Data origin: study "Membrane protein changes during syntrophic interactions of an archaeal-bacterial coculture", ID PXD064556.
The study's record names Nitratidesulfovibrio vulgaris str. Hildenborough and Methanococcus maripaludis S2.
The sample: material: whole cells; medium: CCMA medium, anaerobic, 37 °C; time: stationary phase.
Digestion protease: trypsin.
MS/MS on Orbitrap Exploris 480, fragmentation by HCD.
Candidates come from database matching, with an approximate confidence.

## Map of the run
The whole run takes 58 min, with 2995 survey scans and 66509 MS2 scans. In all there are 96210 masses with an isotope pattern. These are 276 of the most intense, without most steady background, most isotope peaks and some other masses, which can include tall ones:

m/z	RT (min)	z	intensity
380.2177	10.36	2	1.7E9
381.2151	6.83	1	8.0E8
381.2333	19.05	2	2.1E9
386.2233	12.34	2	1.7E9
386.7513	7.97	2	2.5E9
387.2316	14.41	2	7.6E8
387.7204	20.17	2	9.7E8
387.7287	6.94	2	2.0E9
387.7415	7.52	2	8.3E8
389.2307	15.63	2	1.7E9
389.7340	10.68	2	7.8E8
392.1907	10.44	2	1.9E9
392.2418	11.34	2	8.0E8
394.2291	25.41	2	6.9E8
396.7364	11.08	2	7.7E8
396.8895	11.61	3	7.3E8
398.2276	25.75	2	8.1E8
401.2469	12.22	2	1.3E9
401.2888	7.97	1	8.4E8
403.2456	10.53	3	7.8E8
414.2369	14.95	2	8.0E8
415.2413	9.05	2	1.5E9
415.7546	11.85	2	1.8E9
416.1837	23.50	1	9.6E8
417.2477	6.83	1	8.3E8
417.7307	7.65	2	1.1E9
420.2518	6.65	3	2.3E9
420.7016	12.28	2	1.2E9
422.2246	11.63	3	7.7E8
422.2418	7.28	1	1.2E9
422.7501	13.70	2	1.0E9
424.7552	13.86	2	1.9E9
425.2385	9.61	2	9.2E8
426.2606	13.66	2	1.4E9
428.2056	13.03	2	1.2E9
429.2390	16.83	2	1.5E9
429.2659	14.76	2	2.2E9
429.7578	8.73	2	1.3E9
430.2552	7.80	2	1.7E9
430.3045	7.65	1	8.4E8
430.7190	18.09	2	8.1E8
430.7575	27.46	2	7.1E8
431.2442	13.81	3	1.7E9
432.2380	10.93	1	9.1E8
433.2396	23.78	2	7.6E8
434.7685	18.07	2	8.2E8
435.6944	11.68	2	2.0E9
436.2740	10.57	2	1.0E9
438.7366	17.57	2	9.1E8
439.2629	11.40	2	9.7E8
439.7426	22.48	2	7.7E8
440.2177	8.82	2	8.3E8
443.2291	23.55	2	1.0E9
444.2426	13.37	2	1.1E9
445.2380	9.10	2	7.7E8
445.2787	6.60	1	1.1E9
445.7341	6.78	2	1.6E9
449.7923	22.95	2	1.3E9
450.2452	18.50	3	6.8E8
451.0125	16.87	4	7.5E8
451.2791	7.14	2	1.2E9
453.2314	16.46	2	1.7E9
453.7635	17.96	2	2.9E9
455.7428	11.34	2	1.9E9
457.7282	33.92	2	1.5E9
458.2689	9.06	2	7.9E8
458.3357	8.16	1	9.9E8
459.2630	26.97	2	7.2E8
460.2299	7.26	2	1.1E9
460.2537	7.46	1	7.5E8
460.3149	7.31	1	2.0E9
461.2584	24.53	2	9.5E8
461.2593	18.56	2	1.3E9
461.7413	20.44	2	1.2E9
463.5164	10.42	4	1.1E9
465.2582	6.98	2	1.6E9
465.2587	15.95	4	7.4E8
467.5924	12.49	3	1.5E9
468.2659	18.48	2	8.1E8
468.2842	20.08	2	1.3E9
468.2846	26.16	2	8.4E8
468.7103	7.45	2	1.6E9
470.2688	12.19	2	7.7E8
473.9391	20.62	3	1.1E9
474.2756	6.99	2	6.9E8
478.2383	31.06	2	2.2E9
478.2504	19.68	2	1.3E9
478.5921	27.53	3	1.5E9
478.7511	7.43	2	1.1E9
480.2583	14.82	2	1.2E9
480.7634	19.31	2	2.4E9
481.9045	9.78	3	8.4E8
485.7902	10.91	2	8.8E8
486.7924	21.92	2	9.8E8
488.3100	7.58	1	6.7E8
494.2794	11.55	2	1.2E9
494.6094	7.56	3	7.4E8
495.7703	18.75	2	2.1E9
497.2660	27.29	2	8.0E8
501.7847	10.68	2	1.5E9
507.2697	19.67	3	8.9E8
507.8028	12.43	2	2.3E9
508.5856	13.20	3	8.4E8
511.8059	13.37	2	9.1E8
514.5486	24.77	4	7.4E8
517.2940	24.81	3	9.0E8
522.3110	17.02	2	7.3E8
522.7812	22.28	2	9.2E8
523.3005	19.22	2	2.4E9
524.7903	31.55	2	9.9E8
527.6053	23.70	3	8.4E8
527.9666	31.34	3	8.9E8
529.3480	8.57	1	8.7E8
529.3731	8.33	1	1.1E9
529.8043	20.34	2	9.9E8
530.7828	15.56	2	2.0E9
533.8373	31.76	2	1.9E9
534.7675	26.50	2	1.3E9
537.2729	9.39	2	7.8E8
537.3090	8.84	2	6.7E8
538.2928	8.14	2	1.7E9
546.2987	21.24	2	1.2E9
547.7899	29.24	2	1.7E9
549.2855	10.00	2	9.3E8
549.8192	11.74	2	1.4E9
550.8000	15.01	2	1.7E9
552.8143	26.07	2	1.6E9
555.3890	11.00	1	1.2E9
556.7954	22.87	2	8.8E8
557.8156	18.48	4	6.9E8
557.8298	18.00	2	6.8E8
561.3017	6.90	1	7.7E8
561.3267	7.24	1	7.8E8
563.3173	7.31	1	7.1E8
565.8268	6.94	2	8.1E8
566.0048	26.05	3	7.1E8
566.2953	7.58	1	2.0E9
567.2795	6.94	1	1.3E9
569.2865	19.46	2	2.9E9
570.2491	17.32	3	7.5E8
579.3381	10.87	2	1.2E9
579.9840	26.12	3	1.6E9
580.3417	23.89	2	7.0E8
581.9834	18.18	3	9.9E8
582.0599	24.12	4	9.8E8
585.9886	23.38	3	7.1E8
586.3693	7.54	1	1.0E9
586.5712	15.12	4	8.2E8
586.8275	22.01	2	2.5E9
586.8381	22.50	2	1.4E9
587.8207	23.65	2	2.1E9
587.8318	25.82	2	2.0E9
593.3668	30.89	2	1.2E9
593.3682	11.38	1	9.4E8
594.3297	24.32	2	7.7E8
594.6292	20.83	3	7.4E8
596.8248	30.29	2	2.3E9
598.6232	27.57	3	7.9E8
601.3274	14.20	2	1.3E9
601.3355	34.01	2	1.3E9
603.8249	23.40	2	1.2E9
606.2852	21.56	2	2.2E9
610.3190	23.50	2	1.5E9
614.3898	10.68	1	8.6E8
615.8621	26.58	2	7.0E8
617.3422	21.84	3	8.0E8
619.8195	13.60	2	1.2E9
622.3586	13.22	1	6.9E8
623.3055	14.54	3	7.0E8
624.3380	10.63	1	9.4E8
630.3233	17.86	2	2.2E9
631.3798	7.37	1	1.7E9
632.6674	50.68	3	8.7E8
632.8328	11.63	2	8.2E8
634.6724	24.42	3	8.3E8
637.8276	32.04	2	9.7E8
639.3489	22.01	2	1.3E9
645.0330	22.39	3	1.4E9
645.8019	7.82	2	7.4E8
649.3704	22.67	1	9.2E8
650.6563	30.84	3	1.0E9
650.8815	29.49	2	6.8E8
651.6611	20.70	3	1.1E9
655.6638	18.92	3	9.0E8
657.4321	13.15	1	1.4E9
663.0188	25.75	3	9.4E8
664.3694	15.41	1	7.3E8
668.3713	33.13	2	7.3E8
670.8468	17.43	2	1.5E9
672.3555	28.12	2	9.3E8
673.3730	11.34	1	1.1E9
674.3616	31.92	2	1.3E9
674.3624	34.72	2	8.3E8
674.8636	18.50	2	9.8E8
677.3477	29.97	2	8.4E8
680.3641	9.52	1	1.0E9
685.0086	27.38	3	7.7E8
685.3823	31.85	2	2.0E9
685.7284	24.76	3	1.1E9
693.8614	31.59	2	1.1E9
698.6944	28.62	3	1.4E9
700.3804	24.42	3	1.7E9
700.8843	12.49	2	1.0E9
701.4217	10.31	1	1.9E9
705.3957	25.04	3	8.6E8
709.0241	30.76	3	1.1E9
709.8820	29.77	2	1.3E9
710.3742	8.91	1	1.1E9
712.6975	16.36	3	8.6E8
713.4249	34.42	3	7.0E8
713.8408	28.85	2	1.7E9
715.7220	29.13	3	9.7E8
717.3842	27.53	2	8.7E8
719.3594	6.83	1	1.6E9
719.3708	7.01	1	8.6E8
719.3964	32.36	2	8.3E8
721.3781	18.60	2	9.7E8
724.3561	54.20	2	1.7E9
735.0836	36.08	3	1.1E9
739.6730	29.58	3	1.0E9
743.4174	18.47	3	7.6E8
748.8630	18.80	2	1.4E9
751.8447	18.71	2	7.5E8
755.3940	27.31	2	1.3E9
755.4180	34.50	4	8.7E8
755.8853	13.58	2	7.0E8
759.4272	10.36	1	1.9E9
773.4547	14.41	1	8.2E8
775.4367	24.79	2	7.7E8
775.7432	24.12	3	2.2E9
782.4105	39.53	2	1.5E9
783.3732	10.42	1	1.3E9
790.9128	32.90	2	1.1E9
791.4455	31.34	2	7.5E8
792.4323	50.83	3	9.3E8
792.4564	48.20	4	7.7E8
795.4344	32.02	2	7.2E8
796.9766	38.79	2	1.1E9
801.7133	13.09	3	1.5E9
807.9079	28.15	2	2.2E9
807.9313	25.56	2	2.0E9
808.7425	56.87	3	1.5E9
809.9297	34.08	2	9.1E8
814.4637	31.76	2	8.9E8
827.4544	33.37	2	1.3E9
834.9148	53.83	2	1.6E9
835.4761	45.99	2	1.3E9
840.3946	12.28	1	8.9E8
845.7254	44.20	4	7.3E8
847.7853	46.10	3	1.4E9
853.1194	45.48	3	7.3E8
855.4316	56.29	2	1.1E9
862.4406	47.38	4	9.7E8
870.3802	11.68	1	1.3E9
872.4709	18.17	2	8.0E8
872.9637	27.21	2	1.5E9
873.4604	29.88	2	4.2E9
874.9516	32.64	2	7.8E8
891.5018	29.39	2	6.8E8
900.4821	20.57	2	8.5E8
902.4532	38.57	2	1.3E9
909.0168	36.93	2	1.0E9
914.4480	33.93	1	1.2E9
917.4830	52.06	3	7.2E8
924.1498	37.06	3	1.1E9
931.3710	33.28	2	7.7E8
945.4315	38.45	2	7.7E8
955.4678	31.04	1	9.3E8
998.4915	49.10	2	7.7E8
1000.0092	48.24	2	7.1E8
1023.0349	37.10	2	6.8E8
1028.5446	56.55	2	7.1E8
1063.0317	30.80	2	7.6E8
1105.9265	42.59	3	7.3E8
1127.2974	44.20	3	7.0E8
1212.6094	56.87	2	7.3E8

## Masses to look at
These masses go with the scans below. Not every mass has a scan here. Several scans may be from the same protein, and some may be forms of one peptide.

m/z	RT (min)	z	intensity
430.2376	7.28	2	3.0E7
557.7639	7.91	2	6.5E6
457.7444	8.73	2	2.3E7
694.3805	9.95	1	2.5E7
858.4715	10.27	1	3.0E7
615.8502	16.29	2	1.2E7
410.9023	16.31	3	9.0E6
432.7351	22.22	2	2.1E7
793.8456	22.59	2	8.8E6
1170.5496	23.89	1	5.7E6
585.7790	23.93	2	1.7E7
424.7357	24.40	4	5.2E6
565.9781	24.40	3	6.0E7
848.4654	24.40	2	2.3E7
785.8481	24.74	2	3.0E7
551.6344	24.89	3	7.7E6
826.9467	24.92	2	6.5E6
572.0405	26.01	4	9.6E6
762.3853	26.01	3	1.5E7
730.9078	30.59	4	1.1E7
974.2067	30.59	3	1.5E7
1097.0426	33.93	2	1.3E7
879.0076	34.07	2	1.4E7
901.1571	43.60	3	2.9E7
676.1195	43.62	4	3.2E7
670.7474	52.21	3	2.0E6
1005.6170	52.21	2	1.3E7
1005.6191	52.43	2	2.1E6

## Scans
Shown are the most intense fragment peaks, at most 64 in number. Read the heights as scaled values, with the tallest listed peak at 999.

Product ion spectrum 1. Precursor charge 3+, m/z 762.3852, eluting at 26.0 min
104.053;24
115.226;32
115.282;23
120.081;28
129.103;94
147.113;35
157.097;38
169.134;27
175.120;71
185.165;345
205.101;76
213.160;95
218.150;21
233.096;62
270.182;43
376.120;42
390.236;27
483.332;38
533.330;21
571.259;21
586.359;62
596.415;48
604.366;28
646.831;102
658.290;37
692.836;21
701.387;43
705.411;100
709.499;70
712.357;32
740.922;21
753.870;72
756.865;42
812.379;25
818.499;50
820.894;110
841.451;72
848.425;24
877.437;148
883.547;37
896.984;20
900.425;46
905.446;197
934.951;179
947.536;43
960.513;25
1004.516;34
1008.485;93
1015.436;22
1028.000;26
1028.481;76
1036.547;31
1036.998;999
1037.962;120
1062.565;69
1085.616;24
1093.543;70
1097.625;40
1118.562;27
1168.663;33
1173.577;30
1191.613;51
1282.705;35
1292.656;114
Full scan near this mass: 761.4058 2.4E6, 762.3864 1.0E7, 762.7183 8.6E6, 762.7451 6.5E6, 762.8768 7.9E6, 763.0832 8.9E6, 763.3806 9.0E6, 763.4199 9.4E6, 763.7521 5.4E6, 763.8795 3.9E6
Marked peaks: 175.120 [y1], 571.259 [y5], 658.290 [y6], 900.425 [y8], 692.836 [y12^2], 756.865 [y13^2], 820.894 [y14^2], 877.437 [y15^2], 934.951 [y16^2], 1008.485 [y17^2], 1036.998 [y18^2], 1093.543 [y19^2], 213.160 [b2], 270.182 [b3], 205.101 [y3-H2O^2], 812.379 [y14-NH3^2], 1028.000 [y18-H2O^2], 1028.481 [y18-NH3^2], 185.165 [a2], 120.081 [Imm-F]
Call: VIGFDIQQNRVDELSSGHDR (0.99)
Probably co-isolated: KAAVILISDGEANVGM(ox)DPVTAAK (3+), giving 147.113 [y1], 218.150 [y2], 390.236 [y4], 483.332 [b5], 586.359 [y6], 596.415 [b6], 701.387 [y7], 709.499 [b7], 848.425 [y8], 905.446 [y9], 1004.516 [y10], 1097.625 [b11], 1118.562 [y11], 1168.663 [b12], 1282.705 [b13]

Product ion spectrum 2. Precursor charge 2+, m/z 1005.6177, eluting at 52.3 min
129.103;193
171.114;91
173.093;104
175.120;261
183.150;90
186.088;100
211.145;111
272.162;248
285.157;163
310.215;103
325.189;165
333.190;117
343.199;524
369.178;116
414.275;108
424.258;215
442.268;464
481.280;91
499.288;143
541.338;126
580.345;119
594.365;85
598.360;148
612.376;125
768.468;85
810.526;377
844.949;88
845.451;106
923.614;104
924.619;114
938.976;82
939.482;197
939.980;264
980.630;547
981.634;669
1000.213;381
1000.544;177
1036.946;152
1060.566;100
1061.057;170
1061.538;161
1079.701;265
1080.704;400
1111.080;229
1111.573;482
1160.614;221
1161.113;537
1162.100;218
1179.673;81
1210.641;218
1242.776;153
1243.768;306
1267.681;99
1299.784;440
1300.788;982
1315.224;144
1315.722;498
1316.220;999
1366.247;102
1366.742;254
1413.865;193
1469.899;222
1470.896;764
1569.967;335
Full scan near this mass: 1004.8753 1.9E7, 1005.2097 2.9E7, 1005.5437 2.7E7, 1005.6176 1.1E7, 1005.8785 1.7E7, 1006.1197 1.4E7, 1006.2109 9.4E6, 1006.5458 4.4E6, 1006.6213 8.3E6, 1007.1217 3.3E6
Marked peaks: 175.120 [y1], 810.526 [y8], 923.614 [y9], 980.630 [y10], 1079.701 [y11], 1242.776 [y12], 1299.784 [y13], 1469.899 [y15], 173.093 [b2], 272.162 [b3], 343.199 [b4], 442.268 [b5], 541.338 [b6], 598.360 [b7], 768.468 [b9], 325.189 [b4-H2O], 424.258 [b5-H2O], 580.345 [b7-H2O], 414.275 [a5], 924.619 [y9 13C], 981.634 [y10 13C]
Call: TAVAVVGLGYVGLPLAVALAR (0.99)

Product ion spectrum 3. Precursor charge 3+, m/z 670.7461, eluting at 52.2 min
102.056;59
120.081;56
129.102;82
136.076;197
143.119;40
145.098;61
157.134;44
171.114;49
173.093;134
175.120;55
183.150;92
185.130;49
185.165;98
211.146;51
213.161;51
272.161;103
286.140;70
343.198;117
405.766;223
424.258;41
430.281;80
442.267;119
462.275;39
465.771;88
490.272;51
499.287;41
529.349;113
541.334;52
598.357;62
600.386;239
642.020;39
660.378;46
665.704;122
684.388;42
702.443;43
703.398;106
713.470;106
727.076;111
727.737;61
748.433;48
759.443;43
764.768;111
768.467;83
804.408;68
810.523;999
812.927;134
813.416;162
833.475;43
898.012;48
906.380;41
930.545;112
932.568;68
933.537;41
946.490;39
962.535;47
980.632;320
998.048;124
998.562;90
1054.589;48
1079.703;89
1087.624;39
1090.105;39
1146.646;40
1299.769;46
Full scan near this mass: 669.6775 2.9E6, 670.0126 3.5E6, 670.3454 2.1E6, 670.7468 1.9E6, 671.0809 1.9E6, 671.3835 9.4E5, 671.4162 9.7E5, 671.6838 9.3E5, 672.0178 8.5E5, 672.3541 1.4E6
The same neutral mass as scan 2, in a different charge state and at about the same time. The peaks in common include that scan's b6, b7, b9, y1, y8, y10, y11 and y13.
Marked peaks: 175.120 [y1], 430.281 [y4], 529.349 [y5], 600.386 [y6], 713.470 [y7], 810.523 [y8], 405.766 [y8^2], 980.632 [y10], 1079.703 [y11], 1299.769 [y13], 173.093 [b2], 272.161 [b3], 343.198 [b4], 442.267 [b5], 541.334 [b6], 598.357 [b7], 768.467 [b9], 1087.624 [b12], 424.258 [b5-H2O], 145.098 [a2], 143.119 [AV-CO internal], 157.134 [LA-CO internal], 171.114 [AV internal], 183.150 [LP-CO internal], 185.130 [LA internal], 211.146 [LP internal], 136.076 [Imm-Y]
Call: TAVAVVGLGYVGLPLAVALAR (0.99)

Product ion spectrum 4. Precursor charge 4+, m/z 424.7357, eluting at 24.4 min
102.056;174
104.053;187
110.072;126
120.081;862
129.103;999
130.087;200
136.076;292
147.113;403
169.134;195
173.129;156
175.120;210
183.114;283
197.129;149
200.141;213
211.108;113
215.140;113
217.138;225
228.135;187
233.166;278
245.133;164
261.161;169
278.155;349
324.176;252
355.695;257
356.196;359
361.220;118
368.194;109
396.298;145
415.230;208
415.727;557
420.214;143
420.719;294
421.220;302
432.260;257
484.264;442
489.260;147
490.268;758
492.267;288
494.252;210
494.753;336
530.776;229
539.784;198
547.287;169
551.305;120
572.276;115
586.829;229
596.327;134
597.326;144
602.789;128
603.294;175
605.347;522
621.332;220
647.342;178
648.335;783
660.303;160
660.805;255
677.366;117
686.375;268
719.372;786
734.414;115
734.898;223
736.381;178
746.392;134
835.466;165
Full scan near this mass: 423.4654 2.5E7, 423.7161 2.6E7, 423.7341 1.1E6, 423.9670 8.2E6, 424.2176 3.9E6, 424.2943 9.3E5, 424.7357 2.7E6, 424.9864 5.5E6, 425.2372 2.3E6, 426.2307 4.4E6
Marked peaks: 147.113 [y1], 278.155 [y2], 621.332 [y5], 734.414 [y6], 835.466 [y7], 686.375 [y12^2], 734.898 [y13^2], 490.268 [y13^3], 228.135 [b2], 129.103 [y1-H2O], 130.087 [y1-NH3], 677.366 [y12-H2O^2], 211.108 [b2-NH3], 200.141 [a2], 102.056 [Imm-E], 104.053 [Imm-M], 110.072 [Imm-H]
Call: INPGDKVHTLETIMK (0.99)

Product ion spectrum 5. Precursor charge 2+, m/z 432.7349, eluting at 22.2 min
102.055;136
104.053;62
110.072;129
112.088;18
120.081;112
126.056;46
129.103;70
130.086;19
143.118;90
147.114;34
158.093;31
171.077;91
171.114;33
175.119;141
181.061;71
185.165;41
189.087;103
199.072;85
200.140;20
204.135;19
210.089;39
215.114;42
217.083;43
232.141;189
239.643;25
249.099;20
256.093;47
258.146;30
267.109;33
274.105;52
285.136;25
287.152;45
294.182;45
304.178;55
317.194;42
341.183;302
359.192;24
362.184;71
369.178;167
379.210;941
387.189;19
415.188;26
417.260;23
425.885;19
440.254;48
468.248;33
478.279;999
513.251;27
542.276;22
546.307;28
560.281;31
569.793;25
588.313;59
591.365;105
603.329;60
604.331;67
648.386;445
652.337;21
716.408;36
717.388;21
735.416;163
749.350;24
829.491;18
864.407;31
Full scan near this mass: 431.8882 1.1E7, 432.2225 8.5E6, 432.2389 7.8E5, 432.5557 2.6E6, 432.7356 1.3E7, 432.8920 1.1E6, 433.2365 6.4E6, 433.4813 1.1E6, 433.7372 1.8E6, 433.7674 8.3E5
Marked peaks: 175.119 [y1], 232.141 [y2], 379.210 [y3], 478.279 [y4], 239.643 [y4^2], 591.365 [y5], 648.386 [y6], 735.416 [y7], 217.083 [b2], 274.105 [b3], 387.189 [b4], 158.093 [y1-NH3], 215.114 [y2-NH3], 362.184 [y3-NH3], 199.072 [b2-H2O], 256.093 [b3-H2O], 369.178 [b4-H2O], 468.248 [b5-H2O], 102.055 [a1], 189.087 [a2], 359.192 [a4], 143.118 [GL-CO internal], 171.114 [GL internal], 258.146 [SGL internal], 112.088 [Imm-R-NH3], 120.081 [Imm-F]
Call: ESGLVFGR (0.99)

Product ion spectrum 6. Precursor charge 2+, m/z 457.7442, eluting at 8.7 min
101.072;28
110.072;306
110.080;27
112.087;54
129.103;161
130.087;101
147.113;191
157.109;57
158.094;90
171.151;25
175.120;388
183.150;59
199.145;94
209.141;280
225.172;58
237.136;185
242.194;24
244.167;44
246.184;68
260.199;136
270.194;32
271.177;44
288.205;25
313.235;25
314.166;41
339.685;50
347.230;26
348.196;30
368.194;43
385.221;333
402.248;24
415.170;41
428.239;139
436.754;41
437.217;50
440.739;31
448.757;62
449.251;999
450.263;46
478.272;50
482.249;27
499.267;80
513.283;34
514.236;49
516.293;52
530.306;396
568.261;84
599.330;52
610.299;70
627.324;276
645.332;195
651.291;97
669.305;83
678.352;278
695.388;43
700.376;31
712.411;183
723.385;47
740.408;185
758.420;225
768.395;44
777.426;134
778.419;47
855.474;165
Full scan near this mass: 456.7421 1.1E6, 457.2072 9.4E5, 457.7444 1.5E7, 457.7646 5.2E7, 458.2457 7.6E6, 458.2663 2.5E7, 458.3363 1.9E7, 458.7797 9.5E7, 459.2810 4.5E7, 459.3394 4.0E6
Marked peaks: 147.113 [y1], 246.184 [y2], 347.230 [y3], 478.272 [y4], 678.352 [y6], 339.685 [y6^2], 777.426 [y7], 237.136 [b2], 437.217 [b4], 568.261 [b5], 669.305 [b6], 129.103 [y1-H2O], 130.087 [y1-NH3], 651.291 [b6-H2O], 209.141 [a2], 110.072 [Imm-H]
Call: HVAEMTVK (0.99)

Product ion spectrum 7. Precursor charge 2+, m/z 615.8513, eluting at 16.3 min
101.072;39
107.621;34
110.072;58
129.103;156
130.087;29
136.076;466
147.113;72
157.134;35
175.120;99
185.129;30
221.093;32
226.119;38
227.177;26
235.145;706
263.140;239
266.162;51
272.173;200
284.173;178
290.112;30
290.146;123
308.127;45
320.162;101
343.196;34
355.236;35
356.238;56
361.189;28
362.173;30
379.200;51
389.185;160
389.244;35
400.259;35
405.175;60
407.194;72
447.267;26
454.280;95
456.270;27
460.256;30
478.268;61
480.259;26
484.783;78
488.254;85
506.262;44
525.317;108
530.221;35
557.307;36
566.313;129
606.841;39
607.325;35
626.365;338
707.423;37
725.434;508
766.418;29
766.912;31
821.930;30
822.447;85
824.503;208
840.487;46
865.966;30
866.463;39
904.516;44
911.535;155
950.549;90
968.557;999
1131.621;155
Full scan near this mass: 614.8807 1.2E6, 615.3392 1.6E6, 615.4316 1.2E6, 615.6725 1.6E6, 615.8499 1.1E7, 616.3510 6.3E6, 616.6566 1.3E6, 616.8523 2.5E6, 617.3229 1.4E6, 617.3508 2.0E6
Marked peaks: 147.113 [y1], 284.173 [y2], 454.280 [y4], 525.317 [y5], 626.365 [y6], 725.434 [y7], 824.503 [y8], 911.535 [y9], 456.270 [y9^2], 968.557 [y10], 484.783 [y10^2], 1131.621 [y11], 566.313 [y11^2], 263.140 [b2], 320.162 [b3], 407.194 [b4], 506.262 [b5], 129.103 [y1-H2O], 130.087 [y1-NH3], 266.162 [y2-H2O], 707.423 [y7-H2O], 447.267 [y9-H2O^2], 950.549 [y10-H2O], 557.307 [y11-H2O^2], 389.185 [b4-H2O], 488.254 [b5-H2O], 235.145 [a2], 379.200 [a4], 478.268 [a5], 606.841 [parent-H2O^2], 221.093 [YG internal], 290.112 [YGS-H2O internal], 308.127 [YGS internal], 110.072 [Imm-H], 136.076 [Imm-Y]
Call: VYGSVVTAGIHK (0.99)

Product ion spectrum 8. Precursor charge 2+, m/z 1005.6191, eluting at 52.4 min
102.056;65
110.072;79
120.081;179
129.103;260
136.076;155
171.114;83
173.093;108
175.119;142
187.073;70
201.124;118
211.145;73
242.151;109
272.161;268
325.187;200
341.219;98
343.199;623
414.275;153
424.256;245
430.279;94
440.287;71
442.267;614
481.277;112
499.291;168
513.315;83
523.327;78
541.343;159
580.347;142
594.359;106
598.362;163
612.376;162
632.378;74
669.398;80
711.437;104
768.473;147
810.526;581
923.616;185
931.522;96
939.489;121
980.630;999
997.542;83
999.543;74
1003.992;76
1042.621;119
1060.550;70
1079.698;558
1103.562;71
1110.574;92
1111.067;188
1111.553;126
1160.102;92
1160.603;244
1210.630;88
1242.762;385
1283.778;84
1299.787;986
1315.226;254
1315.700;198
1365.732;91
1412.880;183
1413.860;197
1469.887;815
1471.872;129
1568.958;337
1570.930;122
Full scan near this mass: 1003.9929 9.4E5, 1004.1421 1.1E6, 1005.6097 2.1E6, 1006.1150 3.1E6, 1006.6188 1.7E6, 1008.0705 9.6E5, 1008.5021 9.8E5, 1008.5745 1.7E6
Same precursor as scan 2 and at about the same time. The peaks in common include that scan's y1, y8, y9, y10, y11, y12, y13 and y15.
Marked peaks: 175.119 [y1], 430.279 [y4], 810.526 [y8], 923.616 [y9], 980.630 [y10], 1079.698 [y11], 1242.762 [y12], 1299.787 [y13], 1412.880 [y14], 1469.887 [y15], 1568.958 [y16], 173.093 [b2], 272.161 [b3], 343.199 [b4], 442.267 [b5], 541.343 [b6], 598.362 [b7], 711.437 [b8], 768.473 [b9], 931.522 [b10], 325.187 [b4-H2O], 424.256 [b5-H2O], 523.327 [b6-H2O], 580.347 [b7-H2O], 414.275 [a5], 171.114 [AV internal], 211.145 [LP internal], 242.151 [AVA internal], 341.219 [AVAV internal], 136.076 [Imm-Y]
Call: TAVAVVGLGYVGLPLAVALAR (0.99)

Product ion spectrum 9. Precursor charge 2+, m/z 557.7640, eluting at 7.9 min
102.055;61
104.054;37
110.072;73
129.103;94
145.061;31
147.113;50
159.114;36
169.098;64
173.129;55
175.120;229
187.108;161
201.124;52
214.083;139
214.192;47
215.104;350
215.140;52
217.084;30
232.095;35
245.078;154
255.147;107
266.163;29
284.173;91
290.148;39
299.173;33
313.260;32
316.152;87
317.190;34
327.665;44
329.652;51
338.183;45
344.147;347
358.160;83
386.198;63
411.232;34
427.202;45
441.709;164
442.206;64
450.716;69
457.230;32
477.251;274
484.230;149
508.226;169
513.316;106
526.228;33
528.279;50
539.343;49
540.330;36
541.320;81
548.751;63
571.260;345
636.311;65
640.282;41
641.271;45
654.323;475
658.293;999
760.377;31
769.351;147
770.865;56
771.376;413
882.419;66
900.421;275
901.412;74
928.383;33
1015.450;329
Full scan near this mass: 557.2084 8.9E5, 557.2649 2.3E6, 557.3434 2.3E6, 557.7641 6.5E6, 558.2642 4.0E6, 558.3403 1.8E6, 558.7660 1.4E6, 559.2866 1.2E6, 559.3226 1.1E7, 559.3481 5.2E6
Relative to scan 1, the neutral mass is about 1170.62 Da lighter. Recurring here: scan 1's y1, y5, y6 and y8. Moved by the same mass, divided by the ion's charge: scan 1's y19^2 to 508.226 (y9^2 here).
Marked peaks: 175.120 [y1], 290.148 [y2], 427.202 [y3], 484.230 [y4], 571.260 [y5], 658.293 [y6], 329.652 [y6^2], 771.376 [y7], 386.198 [y7^2], 900.421 [y8], 450.716 [y8^2], 1015.450 [y9], 508.226 [y9^2], 215.104 [b2], 344.147 [b3], 457.230 [b4], 640.282 [y6-H2O], 641.271 [y6-NH3], 882.419 [y8-H2O], 441.709 [y8-H2O^2], 442.206 [y8-NH3^2], 187.108 [a2], 316.152 [a3], 548.751 [parent-H2O^2], 145.061 [SG internal], 173.129 [LS-CO internal], 201.124 [LS internal], 214.083 [SSG-H2O internal], 217.084 [DE-CO internal], 232.095 [SSG internal], 245.078 [DE internal], 358.160 [DEL internal], 102.055 [Imm-E], 110.072 [Imm-H]
Call: VDELSSGHDR (0.99)

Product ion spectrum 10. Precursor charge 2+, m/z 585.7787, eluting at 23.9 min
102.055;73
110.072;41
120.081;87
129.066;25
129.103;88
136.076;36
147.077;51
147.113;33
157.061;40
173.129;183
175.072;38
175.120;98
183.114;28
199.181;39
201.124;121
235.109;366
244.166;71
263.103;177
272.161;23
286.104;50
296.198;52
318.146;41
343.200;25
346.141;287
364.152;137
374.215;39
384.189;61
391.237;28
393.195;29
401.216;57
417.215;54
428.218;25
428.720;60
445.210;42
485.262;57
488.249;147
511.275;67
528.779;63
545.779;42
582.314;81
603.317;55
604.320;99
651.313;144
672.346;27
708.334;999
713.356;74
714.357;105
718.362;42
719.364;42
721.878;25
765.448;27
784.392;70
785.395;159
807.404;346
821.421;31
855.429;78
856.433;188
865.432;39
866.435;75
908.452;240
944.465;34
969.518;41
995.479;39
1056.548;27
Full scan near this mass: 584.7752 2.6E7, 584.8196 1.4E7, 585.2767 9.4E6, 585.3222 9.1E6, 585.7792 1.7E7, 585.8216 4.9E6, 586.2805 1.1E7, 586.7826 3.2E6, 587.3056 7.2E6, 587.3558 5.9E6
Marked peaks: 175.120 [y1], 401.216 [y3], 488.249 [y4], 651.313 [y5], 708.334 [y6], 807.404 [y7], 908.452 [y8], 263.103 [b2], 364.152 [b3], 384.189 [y3-NH3], 346.141 [b3-H2O], 445.210 [b4-H2O], 235.109 [a2], 102.055 [Imm-E], 120.081 [Imm-F], 136.076 [Imm-Y]
Call: DFTVGYSPER (0.99)
Probably co-isolated: LSIAAMAHAAGR (2+), giving 201.124 [b2], 374.215 [y4], 511.275 [y5], 582.314 [y6], 713.356 [y7], 784.392 [y8], 855.429 [y9]

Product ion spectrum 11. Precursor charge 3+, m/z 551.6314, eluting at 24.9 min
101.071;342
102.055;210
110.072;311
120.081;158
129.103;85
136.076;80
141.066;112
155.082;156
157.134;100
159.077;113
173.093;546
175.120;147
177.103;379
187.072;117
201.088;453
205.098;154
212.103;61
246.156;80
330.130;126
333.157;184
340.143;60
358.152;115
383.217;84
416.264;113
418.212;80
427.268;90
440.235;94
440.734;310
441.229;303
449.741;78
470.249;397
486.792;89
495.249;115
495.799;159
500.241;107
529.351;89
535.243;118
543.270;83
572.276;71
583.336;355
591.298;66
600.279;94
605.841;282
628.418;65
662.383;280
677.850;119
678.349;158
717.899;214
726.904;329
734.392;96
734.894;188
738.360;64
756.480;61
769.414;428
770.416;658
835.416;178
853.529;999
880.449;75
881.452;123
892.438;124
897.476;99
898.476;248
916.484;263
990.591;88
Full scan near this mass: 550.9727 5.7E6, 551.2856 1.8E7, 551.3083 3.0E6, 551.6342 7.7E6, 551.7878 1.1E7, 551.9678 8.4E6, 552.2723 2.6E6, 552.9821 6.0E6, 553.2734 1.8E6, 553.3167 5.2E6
Marked peaks: 175.120 [y1], 416.264 [y4], 529.351 [y5], 628.418 [y6], 756.480 [y7], 853.529 [y8], 427.268 [y8^2], 990.591 [y9], 495.799 [y9^2], 605.841 [y11^2], 662.383 [y12^2], 726.904 [y13^2], 201.088 [b2], 330.130 [b3], 500.241 [b5], 717.899 [y13-H2O^2], 173.093 [a2], 358.152 [GYH internal], 101.071 [Imm-Q], 102.055 [Imm-E], 110.072 [Imm-H], 136.076 [Imm-Y]
Call: AEELGYHPQVILAGR (0.99)
Probably co-isolated: GFQWLSHAR (2+), giving 205.098 [b2], 246.156 [y2], 333.157 [b3], 383.217 [y3], 470.249 [y4], 583.336 [y5], 769.414 [y6], 897.476 [y7]

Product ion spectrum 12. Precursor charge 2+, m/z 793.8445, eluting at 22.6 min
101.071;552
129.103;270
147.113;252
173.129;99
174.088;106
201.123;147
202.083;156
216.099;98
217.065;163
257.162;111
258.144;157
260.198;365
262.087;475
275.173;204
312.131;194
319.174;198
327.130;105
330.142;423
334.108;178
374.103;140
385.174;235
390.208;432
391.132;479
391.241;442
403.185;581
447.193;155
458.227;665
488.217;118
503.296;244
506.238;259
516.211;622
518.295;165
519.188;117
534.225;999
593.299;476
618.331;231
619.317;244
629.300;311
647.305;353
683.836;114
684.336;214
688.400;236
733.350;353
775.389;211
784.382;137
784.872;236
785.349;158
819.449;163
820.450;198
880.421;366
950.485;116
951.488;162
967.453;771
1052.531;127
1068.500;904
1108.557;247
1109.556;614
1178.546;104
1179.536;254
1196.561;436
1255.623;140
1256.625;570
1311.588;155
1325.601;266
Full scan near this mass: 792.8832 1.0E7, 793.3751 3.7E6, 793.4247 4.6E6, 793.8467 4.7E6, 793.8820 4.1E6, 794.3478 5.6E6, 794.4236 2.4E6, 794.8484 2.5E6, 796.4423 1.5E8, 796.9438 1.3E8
Marked peaks: 319.174 [y3], 390.208 [y4], 503.296 [y5], 733.350 [y7], 880.421 [y8], 967.453 [y9], 1068.500 [y10], 1196.561 [y11], 1325.601 [y12], 262.087 [b2], 391.132 [b3], 519.188 [b4], 1178.546 [y11-H2O], 1179.536 [y11-NH3], 327.130 [b3-CH4SO], 374.103 [b3-NH3], 216.099 [ASG internal], 101.071 [Imm-Q]
Call: M(ox)NEQTSFDDIASGR (0.99)
Probably co-isolated: NSQFGTMMGLKDQK (2+), giving 147.113 [y1], 202.083 [b2], 275.173 [y2], 330.142 [b3], 518.295 [y4], 688.400 [y6], 950.485 [y8], 1108.557 [y10], 1255.623 [y11]

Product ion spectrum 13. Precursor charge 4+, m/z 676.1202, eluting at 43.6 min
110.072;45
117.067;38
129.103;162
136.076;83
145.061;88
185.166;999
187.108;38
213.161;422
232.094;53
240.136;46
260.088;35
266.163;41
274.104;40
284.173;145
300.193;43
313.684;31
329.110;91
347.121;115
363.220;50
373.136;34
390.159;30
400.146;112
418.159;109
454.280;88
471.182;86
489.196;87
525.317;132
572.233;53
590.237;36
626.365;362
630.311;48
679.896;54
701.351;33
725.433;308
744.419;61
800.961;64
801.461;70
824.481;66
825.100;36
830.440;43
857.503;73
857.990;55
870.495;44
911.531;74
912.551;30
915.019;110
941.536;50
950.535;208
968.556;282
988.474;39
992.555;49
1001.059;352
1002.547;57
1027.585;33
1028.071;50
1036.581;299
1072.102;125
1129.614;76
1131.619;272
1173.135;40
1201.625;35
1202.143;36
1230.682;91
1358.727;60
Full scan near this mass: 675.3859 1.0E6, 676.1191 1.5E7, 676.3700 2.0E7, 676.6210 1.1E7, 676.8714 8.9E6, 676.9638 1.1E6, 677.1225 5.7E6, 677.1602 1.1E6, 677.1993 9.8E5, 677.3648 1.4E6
Compared with scan 7, this peptide measures about 1470.76 Da heavier. The peaks in common include scan 7's y2, y4, y5, y6, y7, y9, y10 and y11.
Marked peaks: 284.173 [y2], 454.280 [y4], 525.317 [y5], 626.365 [y6], 313.684 [y6^2], 725.433 [y7], 363.220 [y7^2], 911.531 [y9], 968.556 [y10], 1131.619 [y11], 1230.682 [y12], 679.896 [y13^2], 744.419 [y14^2], 800.961 [y15^2], 857.503 [y16^2], 915.019 [y17^2], 950.535 [y18^2], 1001.059 [y19^2], 1036.581 [y20^2], 1072.102 [y21^2], 1129.614 [y22^2], 1173.135 [y23^2], 1201.625 [y24^2], 830.440 [y25^3], 213.161 [b2], 300.193 [b3], 630.311 [b7], 701.351 [b8], 988.474 [b11], 129.103 [y1-H2O], 266.163 [y2-H2O], 941.536 [y18-H2O^2], 992.555 [y19-NH3^2], 1027.585 [y20-H2O^2], 1028.071 [y20-NH3^2], 185.166 [a2], 117.067 [SG-CO internal], 145.061 [SG internal], 187.108 [VS internal], 232.094 [SGS internal], 260.088 [GSD internal], 274.104 [SDA internal], 347.121 [SGSD internal], 110.072 [Imm-H], 136.076 [Imm-Y], 801.461 [y15^2 13C]
Call: IVSGSDAATADLLEKVYGSVVTAGIHK (0.99)

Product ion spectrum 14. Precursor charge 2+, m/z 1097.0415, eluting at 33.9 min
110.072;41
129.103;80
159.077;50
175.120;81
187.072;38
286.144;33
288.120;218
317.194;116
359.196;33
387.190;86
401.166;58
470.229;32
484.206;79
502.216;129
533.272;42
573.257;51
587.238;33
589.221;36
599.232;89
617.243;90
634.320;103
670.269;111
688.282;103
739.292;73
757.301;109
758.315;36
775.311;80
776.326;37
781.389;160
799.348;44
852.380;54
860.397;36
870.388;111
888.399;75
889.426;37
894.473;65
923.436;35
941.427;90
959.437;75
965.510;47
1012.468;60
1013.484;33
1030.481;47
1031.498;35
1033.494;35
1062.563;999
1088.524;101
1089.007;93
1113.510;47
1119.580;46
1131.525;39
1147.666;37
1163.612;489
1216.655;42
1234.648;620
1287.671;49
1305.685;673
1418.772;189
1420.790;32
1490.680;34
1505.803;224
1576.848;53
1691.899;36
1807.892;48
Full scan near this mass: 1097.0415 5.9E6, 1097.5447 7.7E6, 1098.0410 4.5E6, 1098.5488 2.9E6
Marked peaks: 175.120 [y1], 317.194 [y3], 533.272 [y5], 634.320 [y6], 781.389 [y7], 894.473 [y8], 965.510 [y9], 1062.563 [y10], 1163.612 [y11], 1234.648 [y12], 1305.685 [y13], 1418.772 [y14], 1505.803 [y15], 1576.848 [y16], 159.077 [b2], 288.120 [b3], 387.190 [b4], 502.216 [b5], 617.243 [b6], 688.282 [b7], 775.311 [b8], 888.399 [b9], 959.437 [b10], 1030.481 [b11], 1131.525 [b12], 1287.671 [y13-H2O], 484.206 [b5-H2O], 599.232 [b6-H2O], 670.269 [b7-H2O], 757.301 [b8-H2O], 870.388 [b9-H2O], 941.427 [b10-H2O], 1012.468 [b11-H2O], 1113.510 [b12-H2O], 359.196 [a4], 1088.524 [parent-NH3^2], 187.072 [GE internal], 286.144 [GEV internal], 401.166 [GEVD internal]
Call: TGEVDDASLAATPALFTTDAAR (0.99)

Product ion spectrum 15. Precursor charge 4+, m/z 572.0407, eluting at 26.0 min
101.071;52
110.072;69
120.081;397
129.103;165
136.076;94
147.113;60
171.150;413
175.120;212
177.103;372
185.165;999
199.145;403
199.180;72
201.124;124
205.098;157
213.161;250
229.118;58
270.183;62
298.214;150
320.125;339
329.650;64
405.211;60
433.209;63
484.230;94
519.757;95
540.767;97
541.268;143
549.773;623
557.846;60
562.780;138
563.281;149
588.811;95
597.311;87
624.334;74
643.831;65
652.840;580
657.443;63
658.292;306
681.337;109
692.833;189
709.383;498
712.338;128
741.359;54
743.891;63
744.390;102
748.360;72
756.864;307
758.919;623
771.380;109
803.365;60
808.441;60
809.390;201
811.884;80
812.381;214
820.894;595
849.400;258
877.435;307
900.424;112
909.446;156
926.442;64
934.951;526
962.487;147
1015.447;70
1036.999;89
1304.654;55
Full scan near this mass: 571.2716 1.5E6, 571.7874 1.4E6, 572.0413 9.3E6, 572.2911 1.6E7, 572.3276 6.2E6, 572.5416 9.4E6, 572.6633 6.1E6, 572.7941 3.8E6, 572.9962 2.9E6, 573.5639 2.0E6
Same neutral mass as scan 1, in a different charge state and at about the same time. Shared peaks include scan 1's y6, y8, y12^2, y13^2, y14^2, y15^2, y16^2 and y18^2.
Marked peaks: 175.120 [y1], 484.230 [y4], 658.292 [y6], 329.650 [y6^2], 771.380 [y7], 900.424 [y8], 1015.447 [y9], 692.833 [y12^2], 756.864 [y13^2], 820.894 [y14^2], 877.435 [y15^2], 934.951 [y16^2], 1036.999 [y18^2], 213.161 [b2], 270.183 [b3], 811.884 [y14-H2O^2], 812.381 [y14-NH3^2], 926.442 [y16-NH3^2], 185.165 [a2], 177.103 [GF-CO internal], 201.124 [LS internal], 205.098 [GF internal], 229.118 [DI internal], 320.125 [GFD internal], 433.209 [IGFD internal], 101.071 [Imm-Q], 110.072 [Imm-H], 120.081 [Imm-F]
Call: VIGFDIQQNRVDELSSGHDR (0.99)

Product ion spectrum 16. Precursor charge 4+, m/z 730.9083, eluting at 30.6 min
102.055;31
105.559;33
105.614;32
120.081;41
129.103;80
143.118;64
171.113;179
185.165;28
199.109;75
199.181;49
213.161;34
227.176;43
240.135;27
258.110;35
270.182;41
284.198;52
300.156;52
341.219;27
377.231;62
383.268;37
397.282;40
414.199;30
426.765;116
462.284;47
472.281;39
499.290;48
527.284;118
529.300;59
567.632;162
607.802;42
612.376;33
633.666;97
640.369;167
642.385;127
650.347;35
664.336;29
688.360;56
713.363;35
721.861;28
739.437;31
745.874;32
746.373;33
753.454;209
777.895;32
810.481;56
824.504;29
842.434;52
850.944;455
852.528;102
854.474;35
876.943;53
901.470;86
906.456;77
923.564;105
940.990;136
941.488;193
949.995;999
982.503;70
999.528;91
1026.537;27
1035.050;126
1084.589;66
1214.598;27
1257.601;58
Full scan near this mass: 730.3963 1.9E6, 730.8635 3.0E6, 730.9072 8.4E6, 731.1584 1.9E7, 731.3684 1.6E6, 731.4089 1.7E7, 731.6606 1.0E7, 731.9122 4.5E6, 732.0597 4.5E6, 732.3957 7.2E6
Marked peaks: 472.281 [y4], 529.300 [y5], 642.385 [y6], 854.474 [y8], 688.360 [y12^2], 745.874 [y13^2], 850.944 [y15^2], 567.632 [y15^3], 901.470 [y16^2], 949.995 [y17^2], 633.666 [y17^3], 999.528 [y18^2], 1035.050 [y19^2], 1084.589 [y20^2], 171.113 [b2], 300.156 [b3], 527.284 [b6], 640.369 [b7], 753.454 [b8], 852.528 [b9], 923.564 [b10], 129.103 [y1-H2O], 842.434 [y15-NH3^2], 940.990 [y17-H2O^2], 941.488 [y17-NH3^2], 1026.537 [y19-NH3^2], 143.118 [a2], 499.290 [a6], 612.376 [a7], 185.165 [VI-CO internal], 199.109 [PT internal], 199.181 [II-CO internal], 213.161 [VI internal], 227.176 [II internal], 258.110 [GEA internal], 270.182 [GVI internal], 284.198 [IVA internal], 341.219 [AGVI internal], 383.268 [GVII internal], 397.282 [IIVA internal], 102.055 [Imm-E], 746.373 [y13^2 13C]
Call: LGEAGVIIVAVPTPIDNHRNPDLGPVEK (0.99)

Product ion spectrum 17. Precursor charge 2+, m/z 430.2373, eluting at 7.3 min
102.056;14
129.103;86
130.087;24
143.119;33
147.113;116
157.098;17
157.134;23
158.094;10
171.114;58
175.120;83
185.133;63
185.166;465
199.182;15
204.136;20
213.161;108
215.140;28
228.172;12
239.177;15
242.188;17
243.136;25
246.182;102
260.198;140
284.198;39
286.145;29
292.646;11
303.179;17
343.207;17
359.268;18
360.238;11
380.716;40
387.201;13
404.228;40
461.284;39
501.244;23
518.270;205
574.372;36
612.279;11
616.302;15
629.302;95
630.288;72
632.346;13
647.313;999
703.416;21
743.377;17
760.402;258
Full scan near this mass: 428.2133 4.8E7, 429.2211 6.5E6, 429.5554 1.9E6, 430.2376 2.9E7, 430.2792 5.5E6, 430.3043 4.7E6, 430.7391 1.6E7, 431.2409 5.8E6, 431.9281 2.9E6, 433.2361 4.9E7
Marked peaks: 175.120 [y1], 303.179 [y2], 404.228 [y3], 518.270 [y4], 647.313 [y5], 760.402 [y6], 213.161 [b2], 158.094 [y1-NH3], 387.201 [y3-NH3], 501.244 [y4-NH3], 629.302 [y5-H2O], 630.288 [y5-NH3], 743.377 [y6-NH3], 185.166 [a2], 215.140 [IE-CO internal], 243.136 [IE internal], 102.056 [Imm-E]
Call: VIENTQR (0.99)
Probably co-isolated: VGEITGRK (2+), giving 147.113 [y1], 157.098 [b2], 360.238 [y3], 461.284 [y4], 574.372 [y5], 703.416 [y6]

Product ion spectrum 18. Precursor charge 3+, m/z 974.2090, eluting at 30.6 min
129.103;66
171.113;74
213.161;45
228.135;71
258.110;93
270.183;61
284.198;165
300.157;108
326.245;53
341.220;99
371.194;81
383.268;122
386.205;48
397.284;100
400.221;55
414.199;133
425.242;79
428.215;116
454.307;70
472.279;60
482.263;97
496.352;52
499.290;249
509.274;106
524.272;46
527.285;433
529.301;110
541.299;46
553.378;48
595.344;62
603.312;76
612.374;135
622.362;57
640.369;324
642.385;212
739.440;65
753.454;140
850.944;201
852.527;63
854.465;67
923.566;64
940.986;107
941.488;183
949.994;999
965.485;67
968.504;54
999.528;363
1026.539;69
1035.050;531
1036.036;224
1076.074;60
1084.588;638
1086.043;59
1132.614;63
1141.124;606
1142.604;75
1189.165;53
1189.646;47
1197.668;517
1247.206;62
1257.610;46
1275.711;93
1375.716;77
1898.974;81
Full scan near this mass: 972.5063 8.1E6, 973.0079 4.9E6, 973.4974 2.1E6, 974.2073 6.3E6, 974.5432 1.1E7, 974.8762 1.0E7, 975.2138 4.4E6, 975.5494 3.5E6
Same neutral mass as scan 16, in a different charge state and at about the same time. Shared peaks include that scan's y5, y6, y8, y15^2, y17^2, y18^2, y19^2 and y20^2.
Marked peaks: 472.279 [y4], 529.301 [y5], 642.385 [y6], 854.465 [y8], 968.504 [y9], 1375.716 [y12], 850.944 [y15^2], 1898.974 [y17], 949.994 [y17^2], 999.528 [y18^2], 1035.050 [y19^2], 1084.588 [y20^2], 1141.124 [y21^2], 1197.668 [y22^2], 1247.206 [y23^2], 1275.711 [y24^2], 171.113 [b2], 300.157 [b3], 371.194 [b4], 428.215 [b5], 527.285 [b6], 640.369 [b7], 753.454 [b8], 852.527 [b9], 923.566 [b10], 129.103 [y1-H2O], 940.986 [y17-H2O^2], 941.488 [y17-NH3^2], 1026.539 [y19-NH3^2], 1076.074 [y20-NH3^2], 1132.614 [y21-NH3^2], 509.274 [b6-H2O], 622.362 [b7-H2O], 400.221 [a5], 499.290 [a6], 612.374 [a7], 213.161 [VI internal], 228.135 [AGV internal], 258.110 [GEA internal], 270.183 [GVI internal], 284.198 [IVA internal], 326.245 [VII internal], 341.220 [AGVI internal], 383.268 [GVII internal], 397.284 [IIVA internal], 524.272 [PTPID internal]
Call: LGEAGVIIVAVPTPIDNHRNPDLGPVEK (0.99)

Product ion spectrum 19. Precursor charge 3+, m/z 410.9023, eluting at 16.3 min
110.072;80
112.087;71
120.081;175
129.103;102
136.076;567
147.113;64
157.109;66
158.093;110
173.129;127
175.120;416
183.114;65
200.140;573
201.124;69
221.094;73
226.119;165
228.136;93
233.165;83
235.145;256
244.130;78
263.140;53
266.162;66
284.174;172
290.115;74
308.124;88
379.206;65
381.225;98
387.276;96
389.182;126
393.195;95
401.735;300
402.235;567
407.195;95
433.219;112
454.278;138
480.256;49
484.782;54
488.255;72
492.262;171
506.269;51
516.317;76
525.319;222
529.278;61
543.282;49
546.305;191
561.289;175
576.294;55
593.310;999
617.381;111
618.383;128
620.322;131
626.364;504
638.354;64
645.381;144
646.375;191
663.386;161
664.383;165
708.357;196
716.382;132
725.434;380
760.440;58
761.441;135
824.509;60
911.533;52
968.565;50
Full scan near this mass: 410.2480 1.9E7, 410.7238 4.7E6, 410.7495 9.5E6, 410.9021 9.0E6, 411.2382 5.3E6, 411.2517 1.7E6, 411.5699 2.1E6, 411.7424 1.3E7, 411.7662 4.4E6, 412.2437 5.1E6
The same neutral mass as scan 7, in a different charge state and at about the same time. Recurring here: that scan's y4, y5, y6, y7, y8, y9, y10 and y10^2.
Marked peaks: 147.113 [y1], 284.174 [y2], 454.278 [y4], 525.319 [y5], 626.364 [y6], 725.434 [y7], 824.509 [y8], 911.533 [y9], 968.565 [y10], 484.782 [y10^2], 263.140 [b2], 407.195 [b4], 506.269 [b5], 129.103 [y1-H2O], 266.162 [y2-H2O], 389.182 [b4-H2O], 488.255 [b5-H2O], 235.145 [a2], 226.119 [GSV-H2O internal], 244.130 [GSV internal], 290.115 [YGS-H2O internal], 308.124 [YGS internal], 110.072 [Imm-H], 136.076 [Imm-Y]
Call: VYGSVVTAGIHK (0.99)

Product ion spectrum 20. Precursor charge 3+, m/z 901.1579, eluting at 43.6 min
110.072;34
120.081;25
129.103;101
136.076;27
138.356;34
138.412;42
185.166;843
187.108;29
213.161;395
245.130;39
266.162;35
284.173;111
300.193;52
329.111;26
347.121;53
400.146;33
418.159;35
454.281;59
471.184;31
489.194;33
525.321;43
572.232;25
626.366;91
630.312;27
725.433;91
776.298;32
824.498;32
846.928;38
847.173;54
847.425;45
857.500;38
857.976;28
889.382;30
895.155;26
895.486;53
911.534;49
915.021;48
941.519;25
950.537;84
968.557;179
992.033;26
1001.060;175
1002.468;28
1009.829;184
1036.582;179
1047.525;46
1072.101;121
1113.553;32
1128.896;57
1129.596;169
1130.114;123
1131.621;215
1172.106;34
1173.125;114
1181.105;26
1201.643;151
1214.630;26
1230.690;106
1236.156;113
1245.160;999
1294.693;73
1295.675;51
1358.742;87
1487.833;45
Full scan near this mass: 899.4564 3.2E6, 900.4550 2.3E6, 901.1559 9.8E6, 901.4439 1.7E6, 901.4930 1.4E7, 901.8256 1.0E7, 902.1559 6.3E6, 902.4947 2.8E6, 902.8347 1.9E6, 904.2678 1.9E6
Same neutral mass as scan 13, in a different charge state and at about the same time. The peaks in common include scan 13's y17^2, y18^2, y19^2, y20^2, y21^2, y22^2, y23^2 and y24^2.
Marked peaks: 284.173 [y2], 454.281 [y4], 525.321 [y5], 626.366 [y6], 725.433 [y7], 824.498 [y8], 911.534 [y9], 968.557 [y10], 1131.621 [y11], 1230.690 [y12], 1487.833 [y14], 857.500 [y16^2], 915.021 [y17^2], 950.537 [y18^2], 1001.060 [y19^2], 1036.582 [y20^2], 1072.101 [y21^2], 1129.596 [y22^2], 1173.125 [y23^2], 1201.643 [y24^2], 1245.160 [y25^2], 1294.693 [y26^2], 213.161 [b2], 300.193 [b3], 630.312 [b7], 1214.630 [b13], 129.103 [y1-H2O], 266.162 [y2-H2O], 941.519 [y18-H2O^2], 1236.156 [y25-H2O^2], 185.166 [a2], 895.155 [parent-H2O^3], 895.486 [parent-NH3^3], 187.108 [VS internal], 347.121 [SGSD internal], 110.072 [Imm-H], 136.076 [Imm-Y]
Call: IVSGSDAATADLLEKVYGSVVTAGIHK (0.99)

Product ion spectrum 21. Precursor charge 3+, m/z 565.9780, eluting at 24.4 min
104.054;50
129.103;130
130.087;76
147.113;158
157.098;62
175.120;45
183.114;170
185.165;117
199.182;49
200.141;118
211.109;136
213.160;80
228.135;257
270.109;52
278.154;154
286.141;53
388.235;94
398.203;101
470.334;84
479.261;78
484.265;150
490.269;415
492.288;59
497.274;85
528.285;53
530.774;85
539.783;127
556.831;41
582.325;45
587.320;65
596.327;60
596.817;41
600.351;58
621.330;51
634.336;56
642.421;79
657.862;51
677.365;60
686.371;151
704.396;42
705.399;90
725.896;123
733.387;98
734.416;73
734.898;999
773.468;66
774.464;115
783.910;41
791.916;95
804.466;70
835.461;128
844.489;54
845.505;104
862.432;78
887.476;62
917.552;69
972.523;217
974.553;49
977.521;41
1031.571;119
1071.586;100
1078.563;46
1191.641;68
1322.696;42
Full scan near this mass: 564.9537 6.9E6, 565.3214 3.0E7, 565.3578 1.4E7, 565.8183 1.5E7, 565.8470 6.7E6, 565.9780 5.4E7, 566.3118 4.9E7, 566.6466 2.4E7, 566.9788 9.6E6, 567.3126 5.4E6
Same neutral mass as scan 4, in a different charge state and at about the same time. Recurring here: scan 4's y1, y2, y5, y6, y7, y12^2, y13^2 and y13^3.
Marked peaks: 147.113 [y1], 278.154 [y2], 492.288 [y4], 621.330 [y5], 734.416 [y6], 835.461 [y7], 972.523 [y8], 1071.586 [y9], 600.351 [y10^2], 657.862 [y11^2], 686.371 [y12^2], 734.898 [y13^2], 490.269 [y13^3], 791.916 [y14^2], 528.285 [y14^3], 228.135 [b2], 129.103 [y1-H2O], 130.087 [y1-NH3], 677.365 [y12-H2O^2], 725.896 [y13-H2O^2], 211.109 [b2-NH3], 200.141 [a2], 270.109 [PGD internal], 398.203 [PGDK internal], 497.274 [PGDKV internal], 634.336 [PGDKVH internal], 104.054 [Imm-M]
Call: INPGDKVHTLETIMK (0.99)

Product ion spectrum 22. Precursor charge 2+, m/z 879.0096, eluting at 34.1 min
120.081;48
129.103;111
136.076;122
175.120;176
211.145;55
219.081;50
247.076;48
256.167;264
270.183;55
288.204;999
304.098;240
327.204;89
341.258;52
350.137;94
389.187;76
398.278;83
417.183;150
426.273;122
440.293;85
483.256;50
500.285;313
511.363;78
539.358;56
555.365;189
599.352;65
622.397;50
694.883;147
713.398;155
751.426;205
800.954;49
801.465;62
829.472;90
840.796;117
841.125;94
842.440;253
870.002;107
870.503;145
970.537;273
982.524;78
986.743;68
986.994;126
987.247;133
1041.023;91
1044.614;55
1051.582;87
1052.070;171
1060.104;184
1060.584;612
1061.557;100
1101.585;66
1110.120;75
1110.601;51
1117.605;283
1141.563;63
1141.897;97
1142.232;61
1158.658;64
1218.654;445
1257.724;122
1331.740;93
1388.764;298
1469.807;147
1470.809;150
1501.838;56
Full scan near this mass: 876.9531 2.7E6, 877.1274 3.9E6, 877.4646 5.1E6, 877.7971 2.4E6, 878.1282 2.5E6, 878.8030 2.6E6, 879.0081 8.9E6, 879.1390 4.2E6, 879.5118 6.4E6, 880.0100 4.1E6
Marked peaks: 175.120 [y1], 288.204 [y2], 500.285 [y4], 599.352 [y5], 713.398 [y6], 842.440 [y7], 970.537 [y8], 1117.605 [y9], 1218.654 [y10], 1331.740 [y11], 1388.764 [y12], 694.883 [y12^2], 1501.838 [y13], 751.426 [y13^2], 800.954 [y14^2], 829.472 [y15^2], 256.167 [b3], 426.273 [b5], 539.358 [b6], 1044.614 [b10], 1158.658 [b11], 1257.724 [b12], 1469.807 [b14], 483.256 [y4-NH3], 622.397 [b7-H2O], 129.103 [a2], 398.278 [a5], 511.363 [a6], 870.002 [parent-H2O^2], 270.183 [GVL internal], 327.204 [GVLG internal], 120.081 [Imm-F], 870.503 [parent-H2O^2 13C], 1470.809 [b14 13C]
Call: VGVLGLTFKENVPDLR (0.99)

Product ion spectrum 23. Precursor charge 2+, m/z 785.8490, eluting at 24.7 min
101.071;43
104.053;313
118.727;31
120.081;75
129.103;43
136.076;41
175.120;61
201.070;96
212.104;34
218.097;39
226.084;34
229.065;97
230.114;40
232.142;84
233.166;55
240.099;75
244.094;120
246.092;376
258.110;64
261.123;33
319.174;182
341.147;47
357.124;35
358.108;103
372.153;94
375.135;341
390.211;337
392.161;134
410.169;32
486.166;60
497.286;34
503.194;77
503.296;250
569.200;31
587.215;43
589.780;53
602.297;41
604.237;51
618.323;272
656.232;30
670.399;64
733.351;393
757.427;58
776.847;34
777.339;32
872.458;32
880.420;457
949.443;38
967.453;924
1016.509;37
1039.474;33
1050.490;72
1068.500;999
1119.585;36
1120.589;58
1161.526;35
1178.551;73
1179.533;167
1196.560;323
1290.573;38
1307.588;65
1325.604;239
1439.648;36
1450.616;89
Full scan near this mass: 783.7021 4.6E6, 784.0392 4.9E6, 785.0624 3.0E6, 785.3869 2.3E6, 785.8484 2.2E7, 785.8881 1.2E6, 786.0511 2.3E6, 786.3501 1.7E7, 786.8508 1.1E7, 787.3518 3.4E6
Against scan 12, the neutral mass is about 15.99 Da lighter. The peaks in common include that scan's y4, y5, y7, y8, y9, y10, y11 and y12. Moved by the same mass: scan 12's b2 to 246.092, b3 to 375.135, b4 to 503.194.
Marked peaks: 175.120 [y1], 232.142 [y2], 319.174 [y3], 390.211 [y4], 503.296 [y5], 618.323 [y6], 733.351 [y7], 880.420 [y8], 967.453 [y9], 1068.500 [y10], 1196.560 [y11], 1325.604 [y12], 1439.648 [y13], 246.092 [b2], 375.135 [b3], 503.194 [b4], 604.237 [b5], 949.443 [y9-H2O], 1050.490 [y10-H2O], 1178.551 [y11-H2O], 1179.533 [y11-NH3], 589.780 [y11-H2O^2], 1307.588 [y12-H2O], 229.065 [b2-NH3], 357.124 [b3-H2O], 358.108 [b3-NH3], 486.166 [b4-NH3], 587.215 [b5-NH3], 218.097 [a2], 776.847 [parent-H2O^2], 777.339 [parent-NH3^2], 212.104 [QT-H2O internal], 226.084 [NE-H2O internal], 230.114 [QT internal], 240.099 [EQ-H2O internal], 244.094 [NE internal], 258.110 [EQ internal], 372.153 [NEQ internal], 101.071 [Imm-Q], 104.053 [Imm-M], 120.081 [Imm-F]
Call: MNEQTSFDDIASGR (0.99)

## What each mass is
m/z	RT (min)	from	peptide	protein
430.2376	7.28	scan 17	VIENTQR	UDP-glucose/GDP-mannose dehydrogenase family protein (Q725J7)
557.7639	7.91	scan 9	VDELSSGHDR	UDP-glucose/GDP-mannose dehydrogenase family protein (Q725J7)
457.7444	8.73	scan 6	HVAEMTVK	UDP-glucose/GDP-mannose dehydrogenase family protein (Q725J7)
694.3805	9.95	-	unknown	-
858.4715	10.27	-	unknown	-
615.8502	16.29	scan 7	VYGSVVTAGIHK	UDP-glucose/GDP-mannose dehydrogenase family protein (Q725J7)
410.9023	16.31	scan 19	VYGSVVTAGIHK	UDP-glucose/GDP-mannose dehydrogenase family protein (Q725J7)
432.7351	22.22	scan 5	ESGLVFGR	UDP-glucose/GDP-mannose dehydrogenase family protein (Q725J7)
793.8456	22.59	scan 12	M(ox)NEQTSFDDIASGR	UDP-glucose/GDP-mannose dehydrogenase family protein (Q725J7)
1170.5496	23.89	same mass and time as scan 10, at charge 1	DFTVGYSPER	UDP-glucose/GDP-mannose dehydrogenase family protein (Q725J7)
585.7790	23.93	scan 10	DFTVGYSPER	UDP-glucose/GDP-mannose dehydrogenase family protein (Q725J7)
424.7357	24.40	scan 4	INPGDKVHTLETIMK	UDP-glucose/GDP-mannose dehydrogenase family protein (Q725J7)
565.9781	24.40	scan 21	INPGDKVHTLETIMK	UDP-glucose/GDP-mannose dehydrogenase family protein (Q725J7)
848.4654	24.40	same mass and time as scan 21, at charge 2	INPGDKVHTLETIMK	UDP-glucose/GDP-mannose dehydrogenase family protein (Q725J7)
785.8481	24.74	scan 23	MNEQTSFDDIASGR	UDP-glucose/GDP-mannose dehydrogenase family protein (Q725J7)
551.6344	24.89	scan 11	AEELGYHPQVILAGR	UDP-glucose/GDP-mannose dehydrogenase family protein (Q725J7)
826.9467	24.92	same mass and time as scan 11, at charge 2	AEELGYHPQVILAGR	UDP-glucose/GDP-mannose dehydrogenase family protein (Q725J7)
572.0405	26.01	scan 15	VIGFDIQQNRVDELSSGHDR	UDP-glucose/GDP-mannose dehydrogenase family protein (Q725J7)
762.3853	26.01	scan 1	VIGFDIQQNRVDELSSGHDR	UDP-glucose/GDP-mannose dehydrogenase family protein (Q725J7)
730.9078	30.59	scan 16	LGEAGVIIVAVPTPIDNHRNPDLGPVEK	UDP-glucose/GDP-mannose dehydrogenase family protein (Q725J7)
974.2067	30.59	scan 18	LGEAGVIIVAVPTPIDNHRNPDLGPVEK	UDP-glucose/GDP-mannose dehydrogenase family protein (Q725J7)
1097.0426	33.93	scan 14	TGEVDDASLAATPALFTTDAAR	UDP-glucose/GDP-mannose dehydrogenase family protein (Q725J7)
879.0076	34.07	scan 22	VGVLGLTFKENVPDLR	UDP-glucose/GDP-mannose dehydrogenase family protein (Q725J7)
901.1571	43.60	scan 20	IVSGSDAATADLLEKVYGSVVTAGIHK	UDP-glucose/GDP-mannose dehydrogenase family protein (Q725J7)
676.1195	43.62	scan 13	IVSGSDAATADLLEKVYGSVVTAGIHK	UDP-glucose/GDP-mannose dehydrogenase family protein (Q725J7)
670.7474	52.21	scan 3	TAVAVVGLGYVGLPLAVALAR	UDP-glucose/GDP-mannose dehydrogenase family protein (Q725J7)
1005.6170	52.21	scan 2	TAVAVVGLGYVGLPLAVALAR	UDP-glucose/GDP-mannose dehydrogenase family protein (Q725J7)
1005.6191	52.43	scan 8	TAVAVVGLGYVGLPLAVALAR	UDP-glucose/GDP-mannose dehydrogenase family protein (Q725J7)

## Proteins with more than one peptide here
- Scans 1, 2, 3, 4, 5, 6, 7, 8, 9, 10, 11, 12, 13, 14, 15, 16, 17, 18, 19, 20, 21, 22 and 23: 15 peptides of UDP-glucose/GDP-mannose dehydrogenase family protein (DVU_3176, Q725J7, Nitratidesulfovibrio vulgaris). These scans cover residues 1-35, 39-108, 145-204, 216-222, 280-294, 303-310 and 324-339 of its 440 residues.